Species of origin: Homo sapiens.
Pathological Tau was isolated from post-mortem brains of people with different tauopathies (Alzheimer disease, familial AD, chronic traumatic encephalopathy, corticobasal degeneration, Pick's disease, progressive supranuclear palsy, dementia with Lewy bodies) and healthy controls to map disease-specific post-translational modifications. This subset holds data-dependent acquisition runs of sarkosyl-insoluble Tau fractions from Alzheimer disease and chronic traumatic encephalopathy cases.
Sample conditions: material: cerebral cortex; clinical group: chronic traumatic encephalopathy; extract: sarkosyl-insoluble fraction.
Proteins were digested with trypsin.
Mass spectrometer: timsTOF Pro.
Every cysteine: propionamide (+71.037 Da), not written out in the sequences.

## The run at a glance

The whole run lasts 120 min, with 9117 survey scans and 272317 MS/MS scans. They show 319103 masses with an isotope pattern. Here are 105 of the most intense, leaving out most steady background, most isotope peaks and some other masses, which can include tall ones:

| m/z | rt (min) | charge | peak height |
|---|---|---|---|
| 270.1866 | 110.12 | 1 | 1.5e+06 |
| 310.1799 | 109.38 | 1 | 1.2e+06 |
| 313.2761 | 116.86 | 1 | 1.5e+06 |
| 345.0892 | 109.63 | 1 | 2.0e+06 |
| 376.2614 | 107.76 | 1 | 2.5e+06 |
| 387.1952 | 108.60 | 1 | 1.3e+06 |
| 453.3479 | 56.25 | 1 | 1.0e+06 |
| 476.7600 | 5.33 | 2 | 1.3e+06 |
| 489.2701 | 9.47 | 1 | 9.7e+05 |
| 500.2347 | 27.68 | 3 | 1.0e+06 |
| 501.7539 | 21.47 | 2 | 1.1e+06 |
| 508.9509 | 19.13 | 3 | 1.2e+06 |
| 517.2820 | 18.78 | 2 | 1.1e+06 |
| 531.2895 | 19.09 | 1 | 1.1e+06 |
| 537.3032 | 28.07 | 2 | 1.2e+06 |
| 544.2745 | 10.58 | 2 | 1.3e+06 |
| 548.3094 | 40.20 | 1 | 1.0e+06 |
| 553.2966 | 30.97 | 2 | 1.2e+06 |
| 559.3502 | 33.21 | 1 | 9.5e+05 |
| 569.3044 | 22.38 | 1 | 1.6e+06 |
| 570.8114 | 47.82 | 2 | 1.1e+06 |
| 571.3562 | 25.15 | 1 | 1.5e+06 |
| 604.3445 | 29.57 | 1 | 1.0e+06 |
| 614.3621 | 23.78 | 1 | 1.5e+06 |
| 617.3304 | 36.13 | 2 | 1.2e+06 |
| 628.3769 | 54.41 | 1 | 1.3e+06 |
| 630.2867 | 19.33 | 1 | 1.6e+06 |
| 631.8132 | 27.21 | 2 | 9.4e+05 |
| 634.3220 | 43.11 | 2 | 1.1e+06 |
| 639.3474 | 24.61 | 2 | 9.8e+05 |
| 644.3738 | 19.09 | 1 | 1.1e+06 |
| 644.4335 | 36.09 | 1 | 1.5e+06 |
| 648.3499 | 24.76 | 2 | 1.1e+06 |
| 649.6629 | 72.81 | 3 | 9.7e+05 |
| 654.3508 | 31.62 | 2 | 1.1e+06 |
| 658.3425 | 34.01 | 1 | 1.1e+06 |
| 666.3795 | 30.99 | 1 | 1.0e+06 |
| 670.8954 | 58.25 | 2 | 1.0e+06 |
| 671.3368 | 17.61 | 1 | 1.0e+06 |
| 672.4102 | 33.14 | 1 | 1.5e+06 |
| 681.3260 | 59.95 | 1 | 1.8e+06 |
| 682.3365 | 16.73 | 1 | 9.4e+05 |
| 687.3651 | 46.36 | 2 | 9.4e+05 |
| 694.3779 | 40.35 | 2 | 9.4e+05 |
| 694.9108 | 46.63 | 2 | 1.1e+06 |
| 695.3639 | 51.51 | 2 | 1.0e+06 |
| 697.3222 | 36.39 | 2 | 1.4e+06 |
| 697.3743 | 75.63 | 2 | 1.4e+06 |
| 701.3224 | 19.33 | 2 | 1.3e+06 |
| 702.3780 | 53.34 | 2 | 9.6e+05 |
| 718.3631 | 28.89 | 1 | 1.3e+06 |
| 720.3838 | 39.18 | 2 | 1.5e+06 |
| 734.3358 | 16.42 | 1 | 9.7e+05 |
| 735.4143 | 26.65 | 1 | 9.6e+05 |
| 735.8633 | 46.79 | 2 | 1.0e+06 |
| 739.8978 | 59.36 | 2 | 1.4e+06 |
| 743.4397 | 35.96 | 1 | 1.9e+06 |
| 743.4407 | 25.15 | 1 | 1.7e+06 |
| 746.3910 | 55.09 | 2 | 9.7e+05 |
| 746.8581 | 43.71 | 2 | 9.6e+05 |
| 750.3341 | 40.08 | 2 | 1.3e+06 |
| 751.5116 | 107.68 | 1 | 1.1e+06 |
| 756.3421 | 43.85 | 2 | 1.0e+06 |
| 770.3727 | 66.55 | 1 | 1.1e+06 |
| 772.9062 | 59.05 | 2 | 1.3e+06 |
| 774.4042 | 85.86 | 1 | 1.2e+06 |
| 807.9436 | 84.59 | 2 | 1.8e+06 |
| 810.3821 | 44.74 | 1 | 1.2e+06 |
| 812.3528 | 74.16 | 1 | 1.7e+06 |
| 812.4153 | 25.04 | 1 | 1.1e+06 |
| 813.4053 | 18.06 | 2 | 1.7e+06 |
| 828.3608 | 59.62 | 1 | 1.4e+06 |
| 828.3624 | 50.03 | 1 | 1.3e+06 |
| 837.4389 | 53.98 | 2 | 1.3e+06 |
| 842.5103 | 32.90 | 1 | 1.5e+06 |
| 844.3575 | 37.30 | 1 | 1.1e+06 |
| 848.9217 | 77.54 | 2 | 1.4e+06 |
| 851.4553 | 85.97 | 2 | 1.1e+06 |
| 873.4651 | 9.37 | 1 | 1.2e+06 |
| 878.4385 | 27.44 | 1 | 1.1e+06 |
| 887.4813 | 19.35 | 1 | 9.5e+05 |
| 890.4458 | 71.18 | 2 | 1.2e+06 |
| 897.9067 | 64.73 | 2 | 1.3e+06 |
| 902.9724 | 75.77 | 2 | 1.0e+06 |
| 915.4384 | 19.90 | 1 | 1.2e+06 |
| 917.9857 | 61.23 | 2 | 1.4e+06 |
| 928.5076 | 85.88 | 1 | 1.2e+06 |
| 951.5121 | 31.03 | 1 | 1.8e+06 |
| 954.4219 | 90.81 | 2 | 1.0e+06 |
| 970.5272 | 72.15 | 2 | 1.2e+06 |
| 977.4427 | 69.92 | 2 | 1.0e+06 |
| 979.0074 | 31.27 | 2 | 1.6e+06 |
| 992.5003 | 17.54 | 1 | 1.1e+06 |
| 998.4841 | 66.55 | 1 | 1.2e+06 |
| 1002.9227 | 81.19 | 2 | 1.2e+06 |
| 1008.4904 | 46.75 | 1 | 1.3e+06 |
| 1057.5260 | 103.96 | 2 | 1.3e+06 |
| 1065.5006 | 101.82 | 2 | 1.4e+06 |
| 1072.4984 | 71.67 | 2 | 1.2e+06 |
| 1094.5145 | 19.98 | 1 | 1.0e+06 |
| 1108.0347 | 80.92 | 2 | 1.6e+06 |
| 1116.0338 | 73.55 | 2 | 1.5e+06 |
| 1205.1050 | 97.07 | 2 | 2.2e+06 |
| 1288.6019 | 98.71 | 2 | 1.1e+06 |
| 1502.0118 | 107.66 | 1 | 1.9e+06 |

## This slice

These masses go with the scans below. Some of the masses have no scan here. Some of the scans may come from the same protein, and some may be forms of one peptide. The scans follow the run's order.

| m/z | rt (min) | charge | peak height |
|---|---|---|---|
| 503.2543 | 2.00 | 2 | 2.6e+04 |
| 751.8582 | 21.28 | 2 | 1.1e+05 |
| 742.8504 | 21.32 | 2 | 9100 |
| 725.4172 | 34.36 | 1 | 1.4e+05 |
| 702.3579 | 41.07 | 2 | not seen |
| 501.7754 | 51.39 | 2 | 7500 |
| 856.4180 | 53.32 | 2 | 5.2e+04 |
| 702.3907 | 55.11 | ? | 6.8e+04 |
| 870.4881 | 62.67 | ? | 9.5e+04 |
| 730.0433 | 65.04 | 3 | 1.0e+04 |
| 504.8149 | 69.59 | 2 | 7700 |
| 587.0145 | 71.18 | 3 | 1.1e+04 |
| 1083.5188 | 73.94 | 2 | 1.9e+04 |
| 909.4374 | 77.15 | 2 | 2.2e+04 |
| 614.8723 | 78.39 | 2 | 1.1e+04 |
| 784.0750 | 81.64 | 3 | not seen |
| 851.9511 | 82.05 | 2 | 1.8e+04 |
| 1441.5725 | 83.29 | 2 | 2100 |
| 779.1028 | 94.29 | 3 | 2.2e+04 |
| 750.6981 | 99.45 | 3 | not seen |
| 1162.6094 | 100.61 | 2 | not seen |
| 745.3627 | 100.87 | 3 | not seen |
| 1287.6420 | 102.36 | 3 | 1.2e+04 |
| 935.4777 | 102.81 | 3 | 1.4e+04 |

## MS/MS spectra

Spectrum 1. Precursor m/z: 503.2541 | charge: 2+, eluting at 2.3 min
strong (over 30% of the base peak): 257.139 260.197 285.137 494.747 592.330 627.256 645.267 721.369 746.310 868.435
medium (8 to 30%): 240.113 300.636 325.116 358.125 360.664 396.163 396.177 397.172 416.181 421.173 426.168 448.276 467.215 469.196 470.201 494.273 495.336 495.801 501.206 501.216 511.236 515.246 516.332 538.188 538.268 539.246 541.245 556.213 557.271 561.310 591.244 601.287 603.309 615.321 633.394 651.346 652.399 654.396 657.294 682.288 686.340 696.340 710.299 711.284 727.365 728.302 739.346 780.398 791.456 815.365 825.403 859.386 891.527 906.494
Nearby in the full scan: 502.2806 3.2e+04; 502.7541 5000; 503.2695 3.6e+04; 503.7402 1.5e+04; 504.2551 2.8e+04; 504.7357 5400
Match: HFESGSTLK, 99%
From: Ubiquitin carboxyl-terminal hydrolase isozyme L3 (UCHL3, P15374)
Peak assignments: 257.139: a2+, 260.197: y2+, 285.137: b2+, 396.163: b3-H2O+, 421.173: internal FESG, 448.276: y4+, 494.747: prec-NH3++, 501.206: b4+, 592.330: y6+, 627.256: b6-H2O+, 645.267: b6+, 721.369: y7+, 728.302: b7-H2O+, 746.310: b7+, 859.386: b8+, 868.435: y8+

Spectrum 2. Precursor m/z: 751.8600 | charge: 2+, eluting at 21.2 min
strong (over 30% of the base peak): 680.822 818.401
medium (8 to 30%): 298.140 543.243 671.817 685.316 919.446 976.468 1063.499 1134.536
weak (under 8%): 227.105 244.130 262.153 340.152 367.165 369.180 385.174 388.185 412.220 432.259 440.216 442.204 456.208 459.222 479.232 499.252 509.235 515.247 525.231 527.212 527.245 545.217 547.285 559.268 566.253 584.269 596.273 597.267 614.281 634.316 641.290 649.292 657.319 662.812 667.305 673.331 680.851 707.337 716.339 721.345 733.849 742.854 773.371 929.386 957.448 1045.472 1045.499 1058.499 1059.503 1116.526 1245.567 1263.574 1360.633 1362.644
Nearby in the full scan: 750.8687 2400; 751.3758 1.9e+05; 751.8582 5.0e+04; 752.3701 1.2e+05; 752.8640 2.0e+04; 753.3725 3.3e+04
Match: AAPEASGTPSSDAVSR, 99%
From: Coronin-1A (CORO1A, P31146)
Peak assignments: 262.153: y2+, 298.140: internal APE, 369.180: b4+, 385.174: internal PEAS, 412.220: a5+, 432.259: y4+, 440.216: b5+, 499.252: a6+, 509.235: b6-H2O+, 527.245: b6+, 543.243: internal PEASGT, 547.285: y5+, 559.268: y12-NH3++, 566.253: b7-H2O+, 584.269: b7+, 634.316: y6+, 657.319: a8+, 667.305: b8-H2O+, 671.817: y14-H2O++, 680.822: y14++, 685.316: b8+, 707.337: y15-H2O++, 716.339: y15++, 721.345: y7+, 742.854: prec-H2O++, 818.401: y8+, 919.446: y9+, 976.468: y10+, 1045.499: y11-H2O+, 1063.499: y11+, 1116.526: y12-H2O+, 1134.536: y12+, 1245.567: y13-H2O+, 1263.574: y13+, 1360.633: y14+

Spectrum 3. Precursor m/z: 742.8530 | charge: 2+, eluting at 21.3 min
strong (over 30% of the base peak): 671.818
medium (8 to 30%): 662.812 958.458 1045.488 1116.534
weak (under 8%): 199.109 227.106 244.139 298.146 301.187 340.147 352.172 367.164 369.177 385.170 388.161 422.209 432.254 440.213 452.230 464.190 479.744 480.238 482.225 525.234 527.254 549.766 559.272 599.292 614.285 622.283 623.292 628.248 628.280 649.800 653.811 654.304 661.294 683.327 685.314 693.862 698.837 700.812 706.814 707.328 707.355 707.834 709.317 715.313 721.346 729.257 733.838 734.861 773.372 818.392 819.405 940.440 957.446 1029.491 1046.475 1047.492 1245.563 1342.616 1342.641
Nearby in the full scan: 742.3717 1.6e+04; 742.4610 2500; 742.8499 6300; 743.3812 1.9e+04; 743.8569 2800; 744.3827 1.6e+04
Against scan 2, the neutral mass is about 18.01 Da lighter. Shared peaks include scan 2's b4+, b5+, b6+, y4+, y7+ and y8+. Moved by the same mass: that scan's y10+ to 958.458, y11+ to 1045.488, y12+ to 1116.534, y13+ to 1245.563, y14+ to 1342.616.
Match: AAPEASGT(-h2o)PSSDAVSR, 70%
From: Coronin-1A (CORO1A, P31146), if the peptide is right
Peak assignments: 244.139: y2-H2O+, 369.177: b4+, 385.170: internal PEAS, 422.209: b5-H2O+, 432.254: y4+, 440.213: b5+, 527.254: b6+, 549.766: y12-H2O++, 614.285: y13-H2O++, 623.292: y13++, 662.812: y14-H2O++, 671.818: y14++, 707.328: y15++, 707.834: y15++ 13C, 721.346: y7+, 733.838: prec-H2O++, 818.392: y8+, 940.440: y10-H2O+, 958.458: y10+, 1045.488: y11+, 1116.534: y12+, 1245.563: y13+, 1342.616: y14+

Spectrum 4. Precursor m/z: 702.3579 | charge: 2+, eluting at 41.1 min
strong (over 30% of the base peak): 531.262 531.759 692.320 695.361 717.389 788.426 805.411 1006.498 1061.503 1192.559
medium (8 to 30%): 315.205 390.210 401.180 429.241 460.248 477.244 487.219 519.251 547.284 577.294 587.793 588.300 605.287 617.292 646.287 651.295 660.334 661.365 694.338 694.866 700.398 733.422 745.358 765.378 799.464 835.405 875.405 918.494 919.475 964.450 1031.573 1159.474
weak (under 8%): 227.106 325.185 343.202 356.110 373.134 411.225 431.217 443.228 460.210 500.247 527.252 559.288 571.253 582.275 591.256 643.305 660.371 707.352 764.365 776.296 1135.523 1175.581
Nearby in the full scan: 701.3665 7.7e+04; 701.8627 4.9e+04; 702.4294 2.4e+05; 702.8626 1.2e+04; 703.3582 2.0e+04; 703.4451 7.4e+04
Match: ASALPEALCSQSR, 99%
From: Protein mono-ADP-ribosyltransferase PARP4 (PARP4, Q9UKK3)
Peak assignments: 315.205: a4+, 325.185: b4-H2O+, 343.202: b4+, 390.210: y3+, 411.225: internal ALPE, 460.210: y4-NH3+, 477.244: y4+, 531.262: y9++, 531.759: y9++ 13C, 587.793: y10++, 651.295: y5+, 764.365: y6+, 835.405: y7+, 964.450: y8+, 1061.503: y9+

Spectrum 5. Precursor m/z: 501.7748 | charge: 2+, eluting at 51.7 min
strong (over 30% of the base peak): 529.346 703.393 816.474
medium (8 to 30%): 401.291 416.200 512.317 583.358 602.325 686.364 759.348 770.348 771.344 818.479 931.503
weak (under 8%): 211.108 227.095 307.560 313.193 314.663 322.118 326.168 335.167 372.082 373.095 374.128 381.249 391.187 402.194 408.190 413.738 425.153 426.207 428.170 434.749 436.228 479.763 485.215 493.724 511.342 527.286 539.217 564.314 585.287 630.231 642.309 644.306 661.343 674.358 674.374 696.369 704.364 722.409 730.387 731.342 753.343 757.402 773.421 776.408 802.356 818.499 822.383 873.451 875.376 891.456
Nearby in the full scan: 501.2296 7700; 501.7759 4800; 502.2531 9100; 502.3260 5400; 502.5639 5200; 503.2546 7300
Match: ADLCQLIR, 99%
From: Protein mono-ADP-ribosyltransferase PARP4 (PARP4, Q9UKK3)
Peak assignments: 401.291: y3+, 512.317: y4-NH3+, 529.346: y4+, 686.364: y5-NH3+, 703.393: y5+, 816.474: y6+, 931.503: y7+

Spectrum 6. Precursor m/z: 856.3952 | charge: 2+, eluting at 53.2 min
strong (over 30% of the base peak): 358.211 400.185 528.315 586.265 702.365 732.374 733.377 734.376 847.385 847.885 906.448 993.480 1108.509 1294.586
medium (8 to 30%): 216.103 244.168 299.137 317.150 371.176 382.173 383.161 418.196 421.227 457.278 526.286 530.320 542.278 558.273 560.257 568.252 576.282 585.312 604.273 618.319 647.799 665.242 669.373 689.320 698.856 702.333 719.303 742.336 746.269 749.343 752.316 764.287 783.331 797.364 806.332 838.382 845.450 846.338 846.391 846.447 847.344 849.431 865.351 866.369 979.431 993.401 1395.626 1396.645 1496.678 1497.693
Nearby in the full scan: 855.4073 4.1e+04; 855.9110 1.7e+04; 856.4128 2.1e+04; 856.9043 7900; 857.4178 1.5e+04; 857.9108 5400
Match: SQTTWDSGFCAVNPK, 99%
From: Coronin-1A (CORO1A, P31146)
Peak assignments: 244.168: y2+, 299.137: b3-H2O+, 317.150: b3+, 358.211: y3+, 400.185: b4-H2O+, 418.196: b4+, 457.278: y4+, 528.315: y5+, 576.282: a5+, 586.265: b5-H2O+, 604.273: b5+, 647.799: y11++, 689.320: y12-H2O++, 702.365: y6+, 719.303: b6+, 806.332: b7+, 846.338: b8-NH3+, 847.385: prec-H2O++, 847.885: prec-NH3++, 849.431: y7+, 906.448: y8+, 993.401: b9-NH3+, 993.480: y9+, 1108.509: y10+, 1294.586: y11+, 1395.626: y12+, 1496.678: y13+, 1497.693: y13+ 13C

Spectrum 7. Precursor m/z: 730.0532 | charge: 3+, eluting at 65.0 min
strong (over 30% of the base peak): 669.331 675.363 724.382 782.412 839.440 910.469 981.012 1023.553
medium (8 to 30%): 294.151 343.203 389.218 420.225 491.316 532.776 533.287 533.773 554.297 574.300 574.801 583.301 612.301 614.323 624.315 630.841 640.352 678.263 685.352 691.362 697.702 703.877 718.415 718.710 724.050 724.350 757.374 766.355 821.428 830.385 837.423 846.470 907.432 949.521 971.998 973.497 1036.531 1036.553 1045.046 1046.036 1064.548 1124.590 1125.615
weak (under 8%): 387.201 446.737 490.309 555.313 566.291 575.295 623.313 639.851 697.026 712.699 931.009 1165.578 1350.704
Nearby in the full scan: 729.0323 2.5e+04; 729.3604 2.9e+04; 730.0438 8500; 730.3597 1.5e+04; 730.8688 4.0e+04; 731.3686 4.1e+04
Match: VQTERPQPQTLQLDFLM(ox)K, 99%
From: Dynactin subunit 6 (DCTN6, O00399)
Peak assignments: 294.151: y2+, 387.201: internal TER, 420.225: b7++, 446.737: y7-H2O++, 532.776: b9++, 554.297: y4+, 574.300: b10-H2O++, 574.801: b10-H2O++ 13C, 583.301: b10++, 614.323: b5+, 630.841: b11-H2O++, 639.851: b11++, 669.331: y5+, 675.363: y11++, 697.026: y17+++, 703.877: b12++, 718.415: y6-CH4SO+, 724.050: prec-H2O+++, 724.382: prec-NH3+++, 782.412: y6+, 821.428: b7-H2O+, 839.440: b7+, 846.470: y7-CH4SO+, 910.469: y7+, 971.998: y16-H2O++, 981.012: y16++, 1023.553: y8+, 1036.531: y17-NH3++, 1036.553: a9+, 1045.046: y17++, 1064.548: b9+, 1124.590: y9+, 1165.578: b10+

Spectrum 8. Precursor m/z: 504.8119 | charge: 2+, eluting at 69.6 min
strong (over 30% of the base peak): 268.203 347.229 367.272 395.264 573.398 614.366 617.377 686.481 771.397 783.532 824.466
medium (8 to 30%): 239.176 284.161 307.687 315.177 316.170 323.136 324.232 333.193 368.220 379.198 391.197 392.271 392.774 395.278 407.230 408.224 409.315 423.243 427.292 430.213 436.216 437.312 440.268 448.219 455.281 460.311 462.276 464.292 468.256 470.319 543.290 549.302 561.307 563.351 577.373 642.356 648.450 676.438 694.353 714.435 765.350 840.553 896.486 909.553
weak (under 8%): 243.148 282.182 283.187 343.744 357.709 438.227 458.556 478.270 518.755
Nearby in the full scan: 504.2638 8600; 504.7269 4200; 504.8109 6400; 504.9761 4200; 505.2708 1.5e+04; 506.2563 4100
Match: D(-h2o)AGPLLISLK, 90%
From: Coronin-1A (CORO1A, P31146)
Peak assignments: 323.136: b4+, 343.744: y6++, 347.229: y3+, 392.271: y7++, 408.224: a5+, 427.292: internal LLIS, 436.216: b5+, 437.312: internal PLLI, 460.311: y4+, 549.302: b6+, 573.398: y5+, 686.481: y6+, 783.532: y7+, 840.553: y8+

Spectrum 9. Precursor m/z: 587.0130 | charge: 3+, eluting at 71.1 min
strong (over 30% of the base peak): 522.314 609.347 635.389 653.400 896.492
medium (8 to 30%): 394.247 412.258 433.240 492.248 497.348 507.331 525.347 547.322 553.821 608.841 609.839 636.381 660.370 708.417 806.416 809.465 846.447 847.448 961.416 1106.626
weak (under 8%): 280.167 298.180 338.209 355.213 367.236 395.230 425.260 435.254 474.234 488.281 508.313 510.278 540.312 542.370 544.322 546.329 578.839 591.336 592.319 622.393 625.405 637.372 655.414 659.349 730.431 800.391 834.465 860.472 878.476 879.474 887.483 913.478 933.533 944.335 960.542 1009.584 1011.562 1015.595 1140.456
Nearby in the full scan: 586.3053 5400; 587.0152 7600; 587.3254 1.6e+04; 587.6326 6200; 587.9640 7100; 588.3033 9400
Match: QLLGLQPISTVSPLHR, 99%
From: Protein mono-ADP-ribosyltransferase PARP4 (PARP4, Q9UKK3)
Peak assignments: 280.167: internal PIS-H2O, 298.180: internal PIS, 338.209: b3-NH3+, 394.247: b4-H2O+, 395.230: b4-NH3+, 412.258: b4+, 425.260: y3+, 497.348: a5+, 507.331: b5-H2O+, 508.313: b5-NH3+, 522.314: y4+, 525.347: b5+, 553.821: y10++, 591.336: y5-H2O+, 592.319: y5-NH3+, 608.841: y11-H2O++, 609.347: y5+, 625.405: a6+, 635.389: b6-H2O+, 636.381: b6-NH3+, 653.400: b6+, 708.417: y6+, 809.465: y7+, 878.476: y8-H2O+, 879.474: y8-NH3+, 896.492: y8+, 933.533: b9-NH3+, 1009.584: y9+, 1106.626: y10+

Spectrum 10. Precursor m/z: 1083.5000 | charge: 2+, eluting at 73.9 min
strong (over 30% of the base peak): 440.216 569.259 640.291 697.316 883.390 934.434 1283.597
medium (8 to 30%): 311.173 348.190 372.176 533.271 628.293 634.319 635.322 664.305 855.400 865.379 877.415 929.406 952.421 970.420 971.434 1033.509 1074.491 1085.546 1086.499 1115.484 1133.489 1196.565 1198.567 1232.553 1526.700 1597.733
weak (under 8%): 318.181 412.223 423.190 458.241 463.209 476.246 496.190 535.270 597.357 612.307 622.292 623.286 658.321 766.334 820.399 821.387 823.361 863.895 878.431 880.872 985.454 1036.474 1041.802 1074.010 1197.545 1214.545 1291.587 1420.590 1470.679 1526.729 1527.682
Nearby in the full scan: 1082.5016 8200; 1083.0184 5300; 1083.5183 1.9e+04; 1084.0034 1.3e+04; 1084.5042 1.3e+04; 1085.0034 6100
Match: no reliable match

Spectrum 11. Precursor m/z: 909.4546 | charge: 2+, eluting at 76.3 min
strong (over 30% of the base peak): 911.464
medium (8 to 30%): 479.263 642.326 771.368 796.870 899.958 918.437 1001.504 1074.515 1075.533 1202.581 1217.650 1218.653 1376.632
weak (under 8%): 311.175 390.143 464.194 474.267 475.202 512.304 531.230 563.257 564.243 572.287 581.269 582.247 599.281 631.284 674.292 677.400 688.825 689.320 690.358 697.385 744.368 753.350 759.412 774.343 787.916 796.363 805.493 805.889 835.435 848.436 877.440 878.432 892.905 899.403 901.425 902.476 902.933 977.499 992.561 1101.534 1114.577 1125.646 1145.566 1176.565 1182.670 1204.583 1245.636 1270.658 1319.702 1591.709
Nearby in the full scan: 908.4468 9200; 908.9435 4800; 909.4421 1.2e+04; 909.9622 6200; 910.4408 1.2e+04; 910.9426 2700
Match: ILSQCGAGVFEYFNAK, 99%
From: Protein mono-ADP-ribosyltransferase PARP4 (PARP4, Q9UKK3)
Peak assignments: 390.143: internal SQC, 479.263: y4+, 599.281: b5-NH3+, 642.326: y5+, 688.825: y12++, 744.368: b7+, 753.350: y6-H2O+, 771.368: y6+, 796.363: y14++, 796.870: y14++ 13C, 901.425: y7-NH3+, 918.437: y7+, 1074.515: y9+, 1145.566: y10+, 1176.565: b11+, 1202.581: y11+, 1376.632: y12+, 1591.709: y14+

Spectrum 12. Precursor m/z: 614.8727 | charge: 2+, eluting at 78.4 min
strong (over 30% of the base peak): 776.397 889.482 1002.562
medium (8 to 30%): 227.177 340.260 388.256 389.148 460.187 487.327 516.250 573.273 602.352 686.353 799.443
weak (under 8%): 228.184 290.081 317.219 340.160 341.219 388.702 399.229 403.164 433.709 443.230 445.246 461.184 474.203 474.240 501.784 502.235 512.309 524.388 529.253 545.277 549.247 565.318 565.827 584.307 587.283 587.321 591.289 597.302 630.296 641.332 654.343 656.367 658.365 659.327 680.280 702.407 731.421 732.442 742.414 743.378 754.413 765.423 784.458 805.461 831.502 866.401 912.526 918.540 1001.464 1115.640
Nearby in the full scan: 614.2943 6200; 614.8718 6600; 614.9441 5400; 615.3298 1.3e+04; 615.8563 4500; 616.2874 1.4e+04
Match: LLLICDVALGK, 99%
From: Protein mono-ADP-ribosyltransferase PARP4 (PARP4, Q9UKK3)
Peak assignments: 227.177: b2+, 290.081: internal CD, 317.219: y3+, 340.260: b3+, 341.219: internal VALG, 388.256: y4+, 388.702: y7++, 389.148: internal CDV, 403.164: internal ICD, 445.246: y8++, 460.187: internal CDVA, 487.327: y5+, 501.784: y9++, 502.235: internal ICDV, 516.250: internal LICD, 602.352: y6+, 742.414: b6+, 776.397: y7+, 889.482: y8+, 912.526: b8+, 1002.562: y9+, 1115.640: y10+

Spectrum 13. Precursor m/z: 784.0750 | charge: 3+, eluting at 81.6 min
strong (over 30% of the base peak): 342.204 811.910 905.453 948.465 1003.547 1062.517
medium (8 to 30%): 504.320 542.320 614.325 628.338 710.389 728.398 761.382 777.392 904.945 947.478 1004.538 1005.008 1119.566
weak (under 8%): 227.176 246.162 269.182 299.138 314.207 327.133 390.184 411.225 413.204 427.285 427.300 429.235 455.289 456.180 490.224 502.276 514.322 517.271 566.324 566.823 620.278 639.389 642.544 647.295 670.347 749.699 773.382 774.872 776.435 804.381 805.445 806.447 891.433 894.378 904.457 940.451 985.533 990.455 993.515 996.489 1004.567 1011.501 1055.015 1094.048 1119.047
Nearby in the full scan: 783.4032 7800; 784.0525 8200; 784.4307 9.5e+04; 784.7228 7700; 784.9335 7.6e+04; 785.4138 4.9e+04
Match: LLDLSWTESCKPTATEPLFK, 99%
From: Protein mono-ADP-ribosyltransferase PARP4 (PARP4, Q9UKK3)
Peak assignments: 227.176: b2+, 314.207: a3+, 342.204: b3+, 390.184: internal SCK, 429.235: internal LDLS, 455.289: b4+, 502.276: y9++, 504.320: y4+, 514.322: a5+, 542.320: b5+, 566.324: y10++, 710.389: b6-H2O+, 728.398: b6+, 761.382: y13++, 773.382: b13++, 805.445: y7+, 811.910: y14++, 904.945: y15++, 905.453: y15++ 13C, 948.465: y16++, 985.533: y9-H2O+, 996.489: y17-NH3++, 1003.547: y9+, 1005.008: y17++, 1062.517: y18++, 1094.048: b19-NH3++, 1119.047: y19++

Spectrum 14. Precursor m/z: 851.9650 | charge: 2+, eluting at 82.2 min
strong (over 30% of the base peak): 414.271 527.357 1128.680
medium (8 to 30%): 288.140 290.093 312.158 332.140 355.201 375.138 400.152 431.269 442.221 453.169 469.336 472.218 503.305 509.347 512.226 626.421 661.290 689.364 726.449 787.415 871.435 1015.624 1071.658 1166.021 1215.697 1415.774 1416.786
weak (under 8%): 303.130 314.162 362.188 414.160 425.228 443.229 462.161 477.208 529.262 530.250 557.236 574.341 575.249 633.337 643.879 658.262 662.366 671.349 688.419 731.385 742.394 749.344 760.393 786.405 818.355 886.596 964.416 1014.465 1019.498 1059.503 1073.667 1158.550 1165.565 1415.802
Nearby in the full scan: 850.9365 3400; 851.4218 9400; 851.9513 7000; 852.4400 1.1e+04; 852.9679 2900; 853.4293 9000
Match: ICEASGGGAFLVLPLGK, 99%
From: Coronin-1A (CORO1A, P31146)
Peak assignments: 288.140: b2+, 414.271: y4+, 431.269: internal AFLV, 527.357: y5+, 557.236: b5-H2O+, 575.249: b5+, 626.421: y6+, 643.879: y14++, 964.416: b10+, 1059.503: b11-H2O+, 1071.658: y11+, 1128.680: y12+, 1158.550: b12-H2O+, 1215.697: y13+, 1415.802: y15+

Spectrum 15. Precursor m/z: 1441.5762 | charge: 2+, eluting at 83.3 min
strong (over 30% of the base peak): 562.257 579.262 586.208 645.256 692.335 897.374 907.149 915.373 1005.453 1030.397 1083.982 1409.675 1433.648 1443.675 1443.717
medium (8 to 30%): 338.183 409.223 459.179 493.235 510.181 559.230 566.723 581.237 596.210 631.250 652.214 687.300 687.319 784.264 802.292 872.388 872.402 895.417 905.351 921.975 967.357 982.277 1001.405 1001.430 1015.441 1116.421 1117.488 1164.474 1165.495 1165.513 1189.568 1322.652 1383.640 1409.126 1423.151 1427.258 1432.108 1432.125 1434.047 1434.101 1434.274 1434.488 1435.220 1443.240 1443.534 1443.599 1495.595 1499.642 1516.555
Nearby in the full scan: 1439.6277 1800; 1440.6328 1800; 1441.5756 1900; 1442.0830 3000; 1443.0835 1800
Match: SGYDYSELDPEMEMAYEGQYDAYR, 99%
From: A-kinase anchor protein 8-like (AKAP8L, Q9ULX6)
Peak assignments: 338.183: y2+, 409.223: y3+, 586.208: b5+, 687.319: y5+, 784.264: b7-H2O+, 802.292: b7+, 872.388: y7+, 897.374: b8-H2O+, 915.373: b8+, 1001.430: y8+, 1030.397: b9+, 1164.474: y9+, 1495.595: y12+, 1516.555: b13+

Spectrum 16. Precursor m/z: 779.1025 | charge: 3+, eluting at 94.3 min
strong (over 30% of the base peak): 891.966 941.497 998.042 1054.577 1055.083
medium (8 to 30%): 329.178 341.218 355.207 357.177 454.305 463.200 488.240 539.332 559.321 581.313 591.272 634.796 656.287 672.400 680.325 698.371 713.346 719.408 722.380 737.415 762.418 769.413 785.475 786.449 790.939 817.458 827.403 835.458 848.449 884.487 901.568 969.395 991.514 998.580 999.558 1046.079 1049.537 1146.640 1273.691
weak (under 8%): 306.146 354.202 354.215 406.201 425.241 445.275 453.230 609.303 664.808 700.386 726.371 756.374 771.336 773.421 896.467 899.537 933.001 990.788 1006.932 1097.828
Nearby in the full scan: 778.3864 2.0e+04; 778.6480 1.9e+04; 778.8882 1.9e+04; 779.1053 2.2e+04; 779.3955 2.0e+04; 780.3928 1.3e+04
Match: NILLVSDGHLQDESLTLQLVK, 90%
From: Protein mono-ADP-ribosyltransferase PARP4 (PARP4, Q9UKK3)
Peak assignments: 341.218: b3+, 357.177: internal LQD, 454.305: b4+, 737.415: b7-H2O+, 762.418: y13++, 773.421: prec-NH3+++, 790.939: y14++, 848.449: y15++, 891.966: y16++, 901.568: y8+, 933.001: y17-NH3++, 941.497: y17++, 998.042: y18++, 1046.079: y19-NH3++, 1054.577: y19++, 1055.083: y19++ 13C, 1273.691: y11+

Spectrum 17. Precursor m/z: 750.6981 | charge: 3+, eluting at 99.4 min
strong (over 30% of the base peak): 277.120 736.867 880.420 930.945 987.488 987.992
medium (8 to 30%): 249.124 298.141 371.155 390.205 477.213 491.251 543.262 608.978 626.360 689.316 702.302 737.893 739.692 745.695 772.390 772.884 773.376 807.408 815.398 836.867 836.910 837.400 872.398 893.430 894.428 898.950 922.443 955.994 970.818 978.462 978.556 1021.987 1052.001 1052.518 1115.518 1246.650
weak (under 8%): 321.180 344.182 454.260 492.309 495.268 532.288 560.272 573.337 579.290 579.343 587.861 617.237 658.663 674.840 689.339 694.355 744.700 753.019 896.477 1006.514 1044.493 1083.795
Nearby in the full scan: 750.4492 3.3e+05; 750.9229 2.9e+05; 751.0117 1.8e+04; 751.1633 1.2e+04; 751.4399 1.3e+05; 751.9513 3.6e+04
Match: FEITSEAPFLHYLSM(ox)FSSK, 99%
From: Coronin-1A (CORO1A, P31146)
Peak assignments: 249.124: a2+, 277.120: b2+, 298.141: internal EAP, 321.180: y3+, 344.182: internal EIT, 390.205: b3+, 491.251: b4+, 560.272: b5-H2O+, 658.663: y17+++, 689.316: b6-H2O+, 702.302: y6+, 736.867: y12++, 744.700: prec-H2O+++, 772.390: y13++, 815.398: y7+, 836.910: y14++, 880.420: y15++, 898.950: y16-CH4SO++, 922.443: y16-NH3++, 930.945: y16++, 978.462: y8+, 987.488: y17++, 987.992: y17++ 13C, 1052.001: y18++, 1115.518: y9+

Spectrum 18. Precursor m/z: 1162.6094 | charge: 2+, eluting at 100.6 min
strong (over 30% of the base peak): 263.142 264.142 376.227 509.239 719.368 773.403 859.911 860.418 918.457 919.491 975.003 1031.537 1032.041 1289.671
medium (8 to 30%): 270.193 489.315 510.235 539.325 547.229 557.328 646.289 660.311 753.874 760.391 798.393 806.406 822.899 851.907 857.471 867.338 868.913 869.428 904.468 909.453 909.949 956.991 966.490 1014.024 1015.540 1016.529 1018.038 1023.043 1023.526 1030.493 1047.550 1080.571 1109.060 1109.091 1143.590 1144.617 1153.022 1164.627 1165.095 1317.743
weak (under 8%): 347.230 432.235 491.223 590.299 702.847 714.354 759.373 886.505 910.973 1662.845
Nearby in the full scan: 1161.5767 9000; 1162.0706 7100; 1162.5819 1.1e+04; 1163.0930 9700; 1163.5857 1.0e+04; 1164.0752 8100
Match: HLEEPLSLQELDTSSGVLLPF, 99%
From: Coronin-1A (CORO1A, P31146)
Peak assignments: 263.142: y2+, 376.227: y3+, 489.315: y4+, 491.223: b4-H2O+, 509.239: b4+, 702.847: b12++, 719.368: b6+, 806.406: b7+, 859.911: b16-H2O++, 860.418: b16-NH3++, 868.913: b16++, 909.453: b17-H2O++, 909.949: b17-NH3++, 918.457: b17++, 919.491: b8+, 966.490: b18-NH3++, 975.003: b18++, 1023.043: b19-NH3++, 1031.537: b19++, 1047.550: b9+, 1289.671: b11+

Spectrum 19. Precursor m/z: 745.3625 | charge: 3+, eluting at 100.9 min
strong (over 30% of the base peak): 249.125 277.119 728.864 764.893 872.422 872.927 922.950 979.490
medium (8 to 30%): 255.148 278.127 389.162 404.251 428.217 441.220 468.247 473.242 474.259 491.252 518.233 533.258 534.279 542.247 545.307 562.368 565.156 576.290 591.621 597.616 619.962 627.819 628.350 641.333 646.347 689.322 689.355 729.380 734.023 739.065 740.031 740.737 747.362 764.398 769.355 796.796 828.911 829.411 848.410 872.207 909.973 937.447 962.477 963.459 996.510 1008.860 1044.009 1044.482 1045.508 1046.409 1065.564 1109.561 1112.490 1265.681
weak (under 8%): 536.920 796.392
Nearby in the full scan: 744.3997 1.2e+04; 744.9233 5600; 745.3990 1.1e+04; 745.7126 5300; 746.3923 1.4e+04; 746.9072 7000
Against scan 17, this peptide measures about 16.01 Da lighter. Shared peaks include scan 17's b2+ and b4+. Shifted by that mass, divided by the ion's charge: that scan's y8+ to 962.477, y12++ to 728.864, y13++ to 764.398, y14++ to 828.911, y15++ to 872.422.
Match: FEITSEAPFLHYLSMFSSK, 99%
From: Coronin-1A (CORO1A, P31146)
Peak assignments: 249.125: a2+, 277.119: b2+, 468.247: y4+, 473.242: b4-H2O+, 491.252: b4+, 627.819: b11-H2O++, 689.322: b6-H2O+, 728.864: y12++, 764.398: y13++, 828.911: y14++, 829.411: y14++ 13C, 872.422: y15++, 872.927: y15++ 13C, 922.950: y16++, 962.477: y8+, 979.490: y17++, 1044.009: y18++, 1044.482: b18++

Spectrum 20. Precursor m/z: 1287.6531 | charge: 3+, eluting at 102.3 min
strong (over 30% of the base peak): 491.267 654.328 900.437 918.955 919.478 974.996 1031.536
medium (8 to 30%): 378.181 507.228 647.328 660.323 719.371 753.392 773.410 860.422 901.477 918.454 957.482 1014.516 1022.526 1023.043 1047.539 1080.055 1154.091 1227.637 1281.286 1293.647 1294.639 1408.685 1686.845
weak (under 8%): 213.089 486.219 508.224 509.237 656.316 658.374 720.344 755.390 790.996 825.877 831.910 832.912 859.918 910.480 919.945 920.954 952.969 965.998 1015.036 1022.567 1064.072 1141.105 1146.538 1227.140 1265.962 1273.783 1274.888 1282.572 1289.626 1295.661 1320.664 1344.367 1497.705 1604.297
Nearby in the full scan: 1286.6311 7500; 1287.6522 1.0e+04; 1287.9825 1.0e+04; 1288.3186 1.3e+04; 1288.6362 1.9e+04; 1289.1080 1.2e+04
Against scan 18, the neutral mass is about 1536.73 Da heavier. Shared peaks include that scan's b4+, b6+, b8+, b9+, b17++, b18++ and b19++.
Match: HLEEPLSLQELDTSSGVLLPFFDPDTNIVYLCGK, 90%
From: Coronin-1A (CORO1A, P31146)
Peak assignments: 213.089: internal DP, 378.181: y3+, 486.219: internal QELD, 491.267: y4+, 508.224: internal YLCG, 509.237: b4+, 647.328: y11++, 654.328: y5+, 719.371: b6+, 753.392: y6+, 831.910: b15-NH3++, 859.918: b16-H2O++, 860.422: b16-NH3++, 900.437: y15++, 901.477: b8-H2O+, 918.454: b17++, 918.955: b17++ 13C, 919.478: b8+, 965.998: b18-H2O++, 974.996: b18++, 1022.526: b19-H2O++, 1023.043: b19-NH3++, 1031.536: b19++, 1047.539: b9+, 1080.055: b20++, 1227.140: b22++, 1293.647: y11+, 1294.639: y11+ 13C, 1408.685: y12+, 1604.297: b29++

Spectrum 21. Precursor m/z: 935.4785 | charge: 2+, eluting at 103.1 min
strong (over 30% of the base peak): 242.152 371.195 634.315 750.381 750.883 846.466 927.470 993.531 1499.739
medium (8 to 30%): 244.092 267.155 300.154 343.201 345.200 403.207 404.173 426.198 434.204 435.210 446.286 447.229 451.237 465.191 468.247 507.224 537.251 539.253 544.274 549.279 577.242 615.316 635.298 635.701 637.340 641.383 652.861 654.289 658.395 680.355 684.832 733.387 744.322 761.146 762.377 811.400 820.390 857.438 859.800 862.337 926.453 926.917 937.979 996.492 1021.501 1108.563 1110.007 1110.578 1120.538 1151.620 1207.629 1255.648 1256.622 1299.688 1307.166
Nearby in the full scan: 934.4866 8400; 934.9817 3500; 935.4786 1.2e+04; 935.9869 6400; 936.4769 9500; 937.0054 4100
Match: AGLEPFFDFIVSIN(deam)GSR, 90%
From: Golgi reassembly-stacking protein 2 (GORASP2, Q9H8Y8)
Peak assignments: 242.152: b3+, 300.154: internal GLE, 343.201: a4+, 371.195: b4+, 434.204: y4+, 468.247: b5+, 507.224: internal PFFD, 615.316: b6+, 634.315: y6+, 654.289: internal PFFDF, 733.387: y7+, 750.381: y13++, 750.883: y13++ 13C, 762.377: b7+, 846.466: y8+, 926.453: prec-H2O++, 993.531: y9+, 1108.563: y10+, 1255.648: y11+, 1499.739: y13+

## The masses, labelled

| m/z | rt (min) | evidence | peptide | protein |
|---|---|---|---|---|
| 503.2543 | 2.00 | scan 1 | HFESGSTLK | UCHL3 |
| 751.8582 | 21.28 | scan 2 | AAPEASGTPSSDAVSR | CORO1A |
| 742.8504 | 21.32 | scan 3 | AAPEASGT(-h2o)PSSDAVSR (uncertain) | CORO1A, if the peptide is right |
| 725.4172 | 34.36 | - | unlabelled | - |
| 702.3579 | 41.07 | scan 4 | ASALPEALCSQSR | PARP4 |
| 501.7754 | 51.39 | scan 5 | ADLCQLIR | PARP4 |
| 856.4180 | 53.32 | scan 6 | SQTTWDSGFCAVNPK | CORO1A |
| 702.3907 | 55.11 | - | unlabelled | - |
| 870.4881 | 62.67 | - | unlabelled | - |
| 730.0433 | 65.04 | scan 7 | VQTERPQPQTLQLDFLM(ox)K | DCTN6 |
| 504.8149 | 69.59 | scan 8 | D(-h2o)AGPLLISLK | CORO1A |
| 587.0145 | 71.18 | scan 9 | QLLGLQPISTVSPLHR | PARP4 |
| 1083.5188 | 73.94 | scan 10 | unlabelled | - |
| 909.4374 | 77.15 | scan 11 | ILSQCGAGVFEYFNAK | PARP4 |
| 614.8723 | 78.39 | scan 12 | LLLICDVALGK | PARP4 |
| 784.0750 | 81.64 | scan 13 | LLDLSWTESCKPTATEPLFK | PARP4 |
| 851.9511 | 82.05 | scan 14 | ICEASGGGAFLVLPLGK | CORO1A |
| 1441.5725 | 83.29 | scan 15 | SGYDYSELDPEMEMAYEGQYDAYR | AKAP8L |
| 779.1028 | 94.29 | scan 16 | NILLVSDGHLQDESLTLQLVK | PARP4 |
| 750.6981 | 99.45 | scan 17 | FEITSEAPFLHYLSM(ox)FSSK | CORO1A |
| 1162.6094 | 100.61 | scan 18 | HLEEPLSLQELDTSSGVLLPF | CORO1A |
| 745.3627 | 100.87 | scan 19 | FEITSEAPFLHYLSMFSSK | CORO1A |
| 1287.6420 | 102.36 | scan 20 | HLEEPLSLQELDTSSGVLLPFFDPDTNIVYLCGK | CORO1A |
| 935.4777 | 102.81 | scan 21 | AGLEPFFDFIVSIN(deam)GSR | GORASP2 |

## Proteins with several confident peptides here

- Scans 2, 6, 8, 14, 17, 18, 19 and 20: 7 peptides of Coronin-1A (CORO1A, P31146). These scans cover residues 31-45, 50-66, 254-287, 295-313, 384-393 and 417-432 of its 461 residues. Scan 3 may belong here too.
- Scans 4, 5, 9, 11, 12, 13 and 16: 7 peptides of Protein mono-ADP-ribosyltransferase PARP4 (PARP4, Q9UKK3). These scans cover residues 347-354, 499-509, 971-991, 1015-1030, 1284-1303, 1480-1492 and 1702-1717 of its 1724 residues.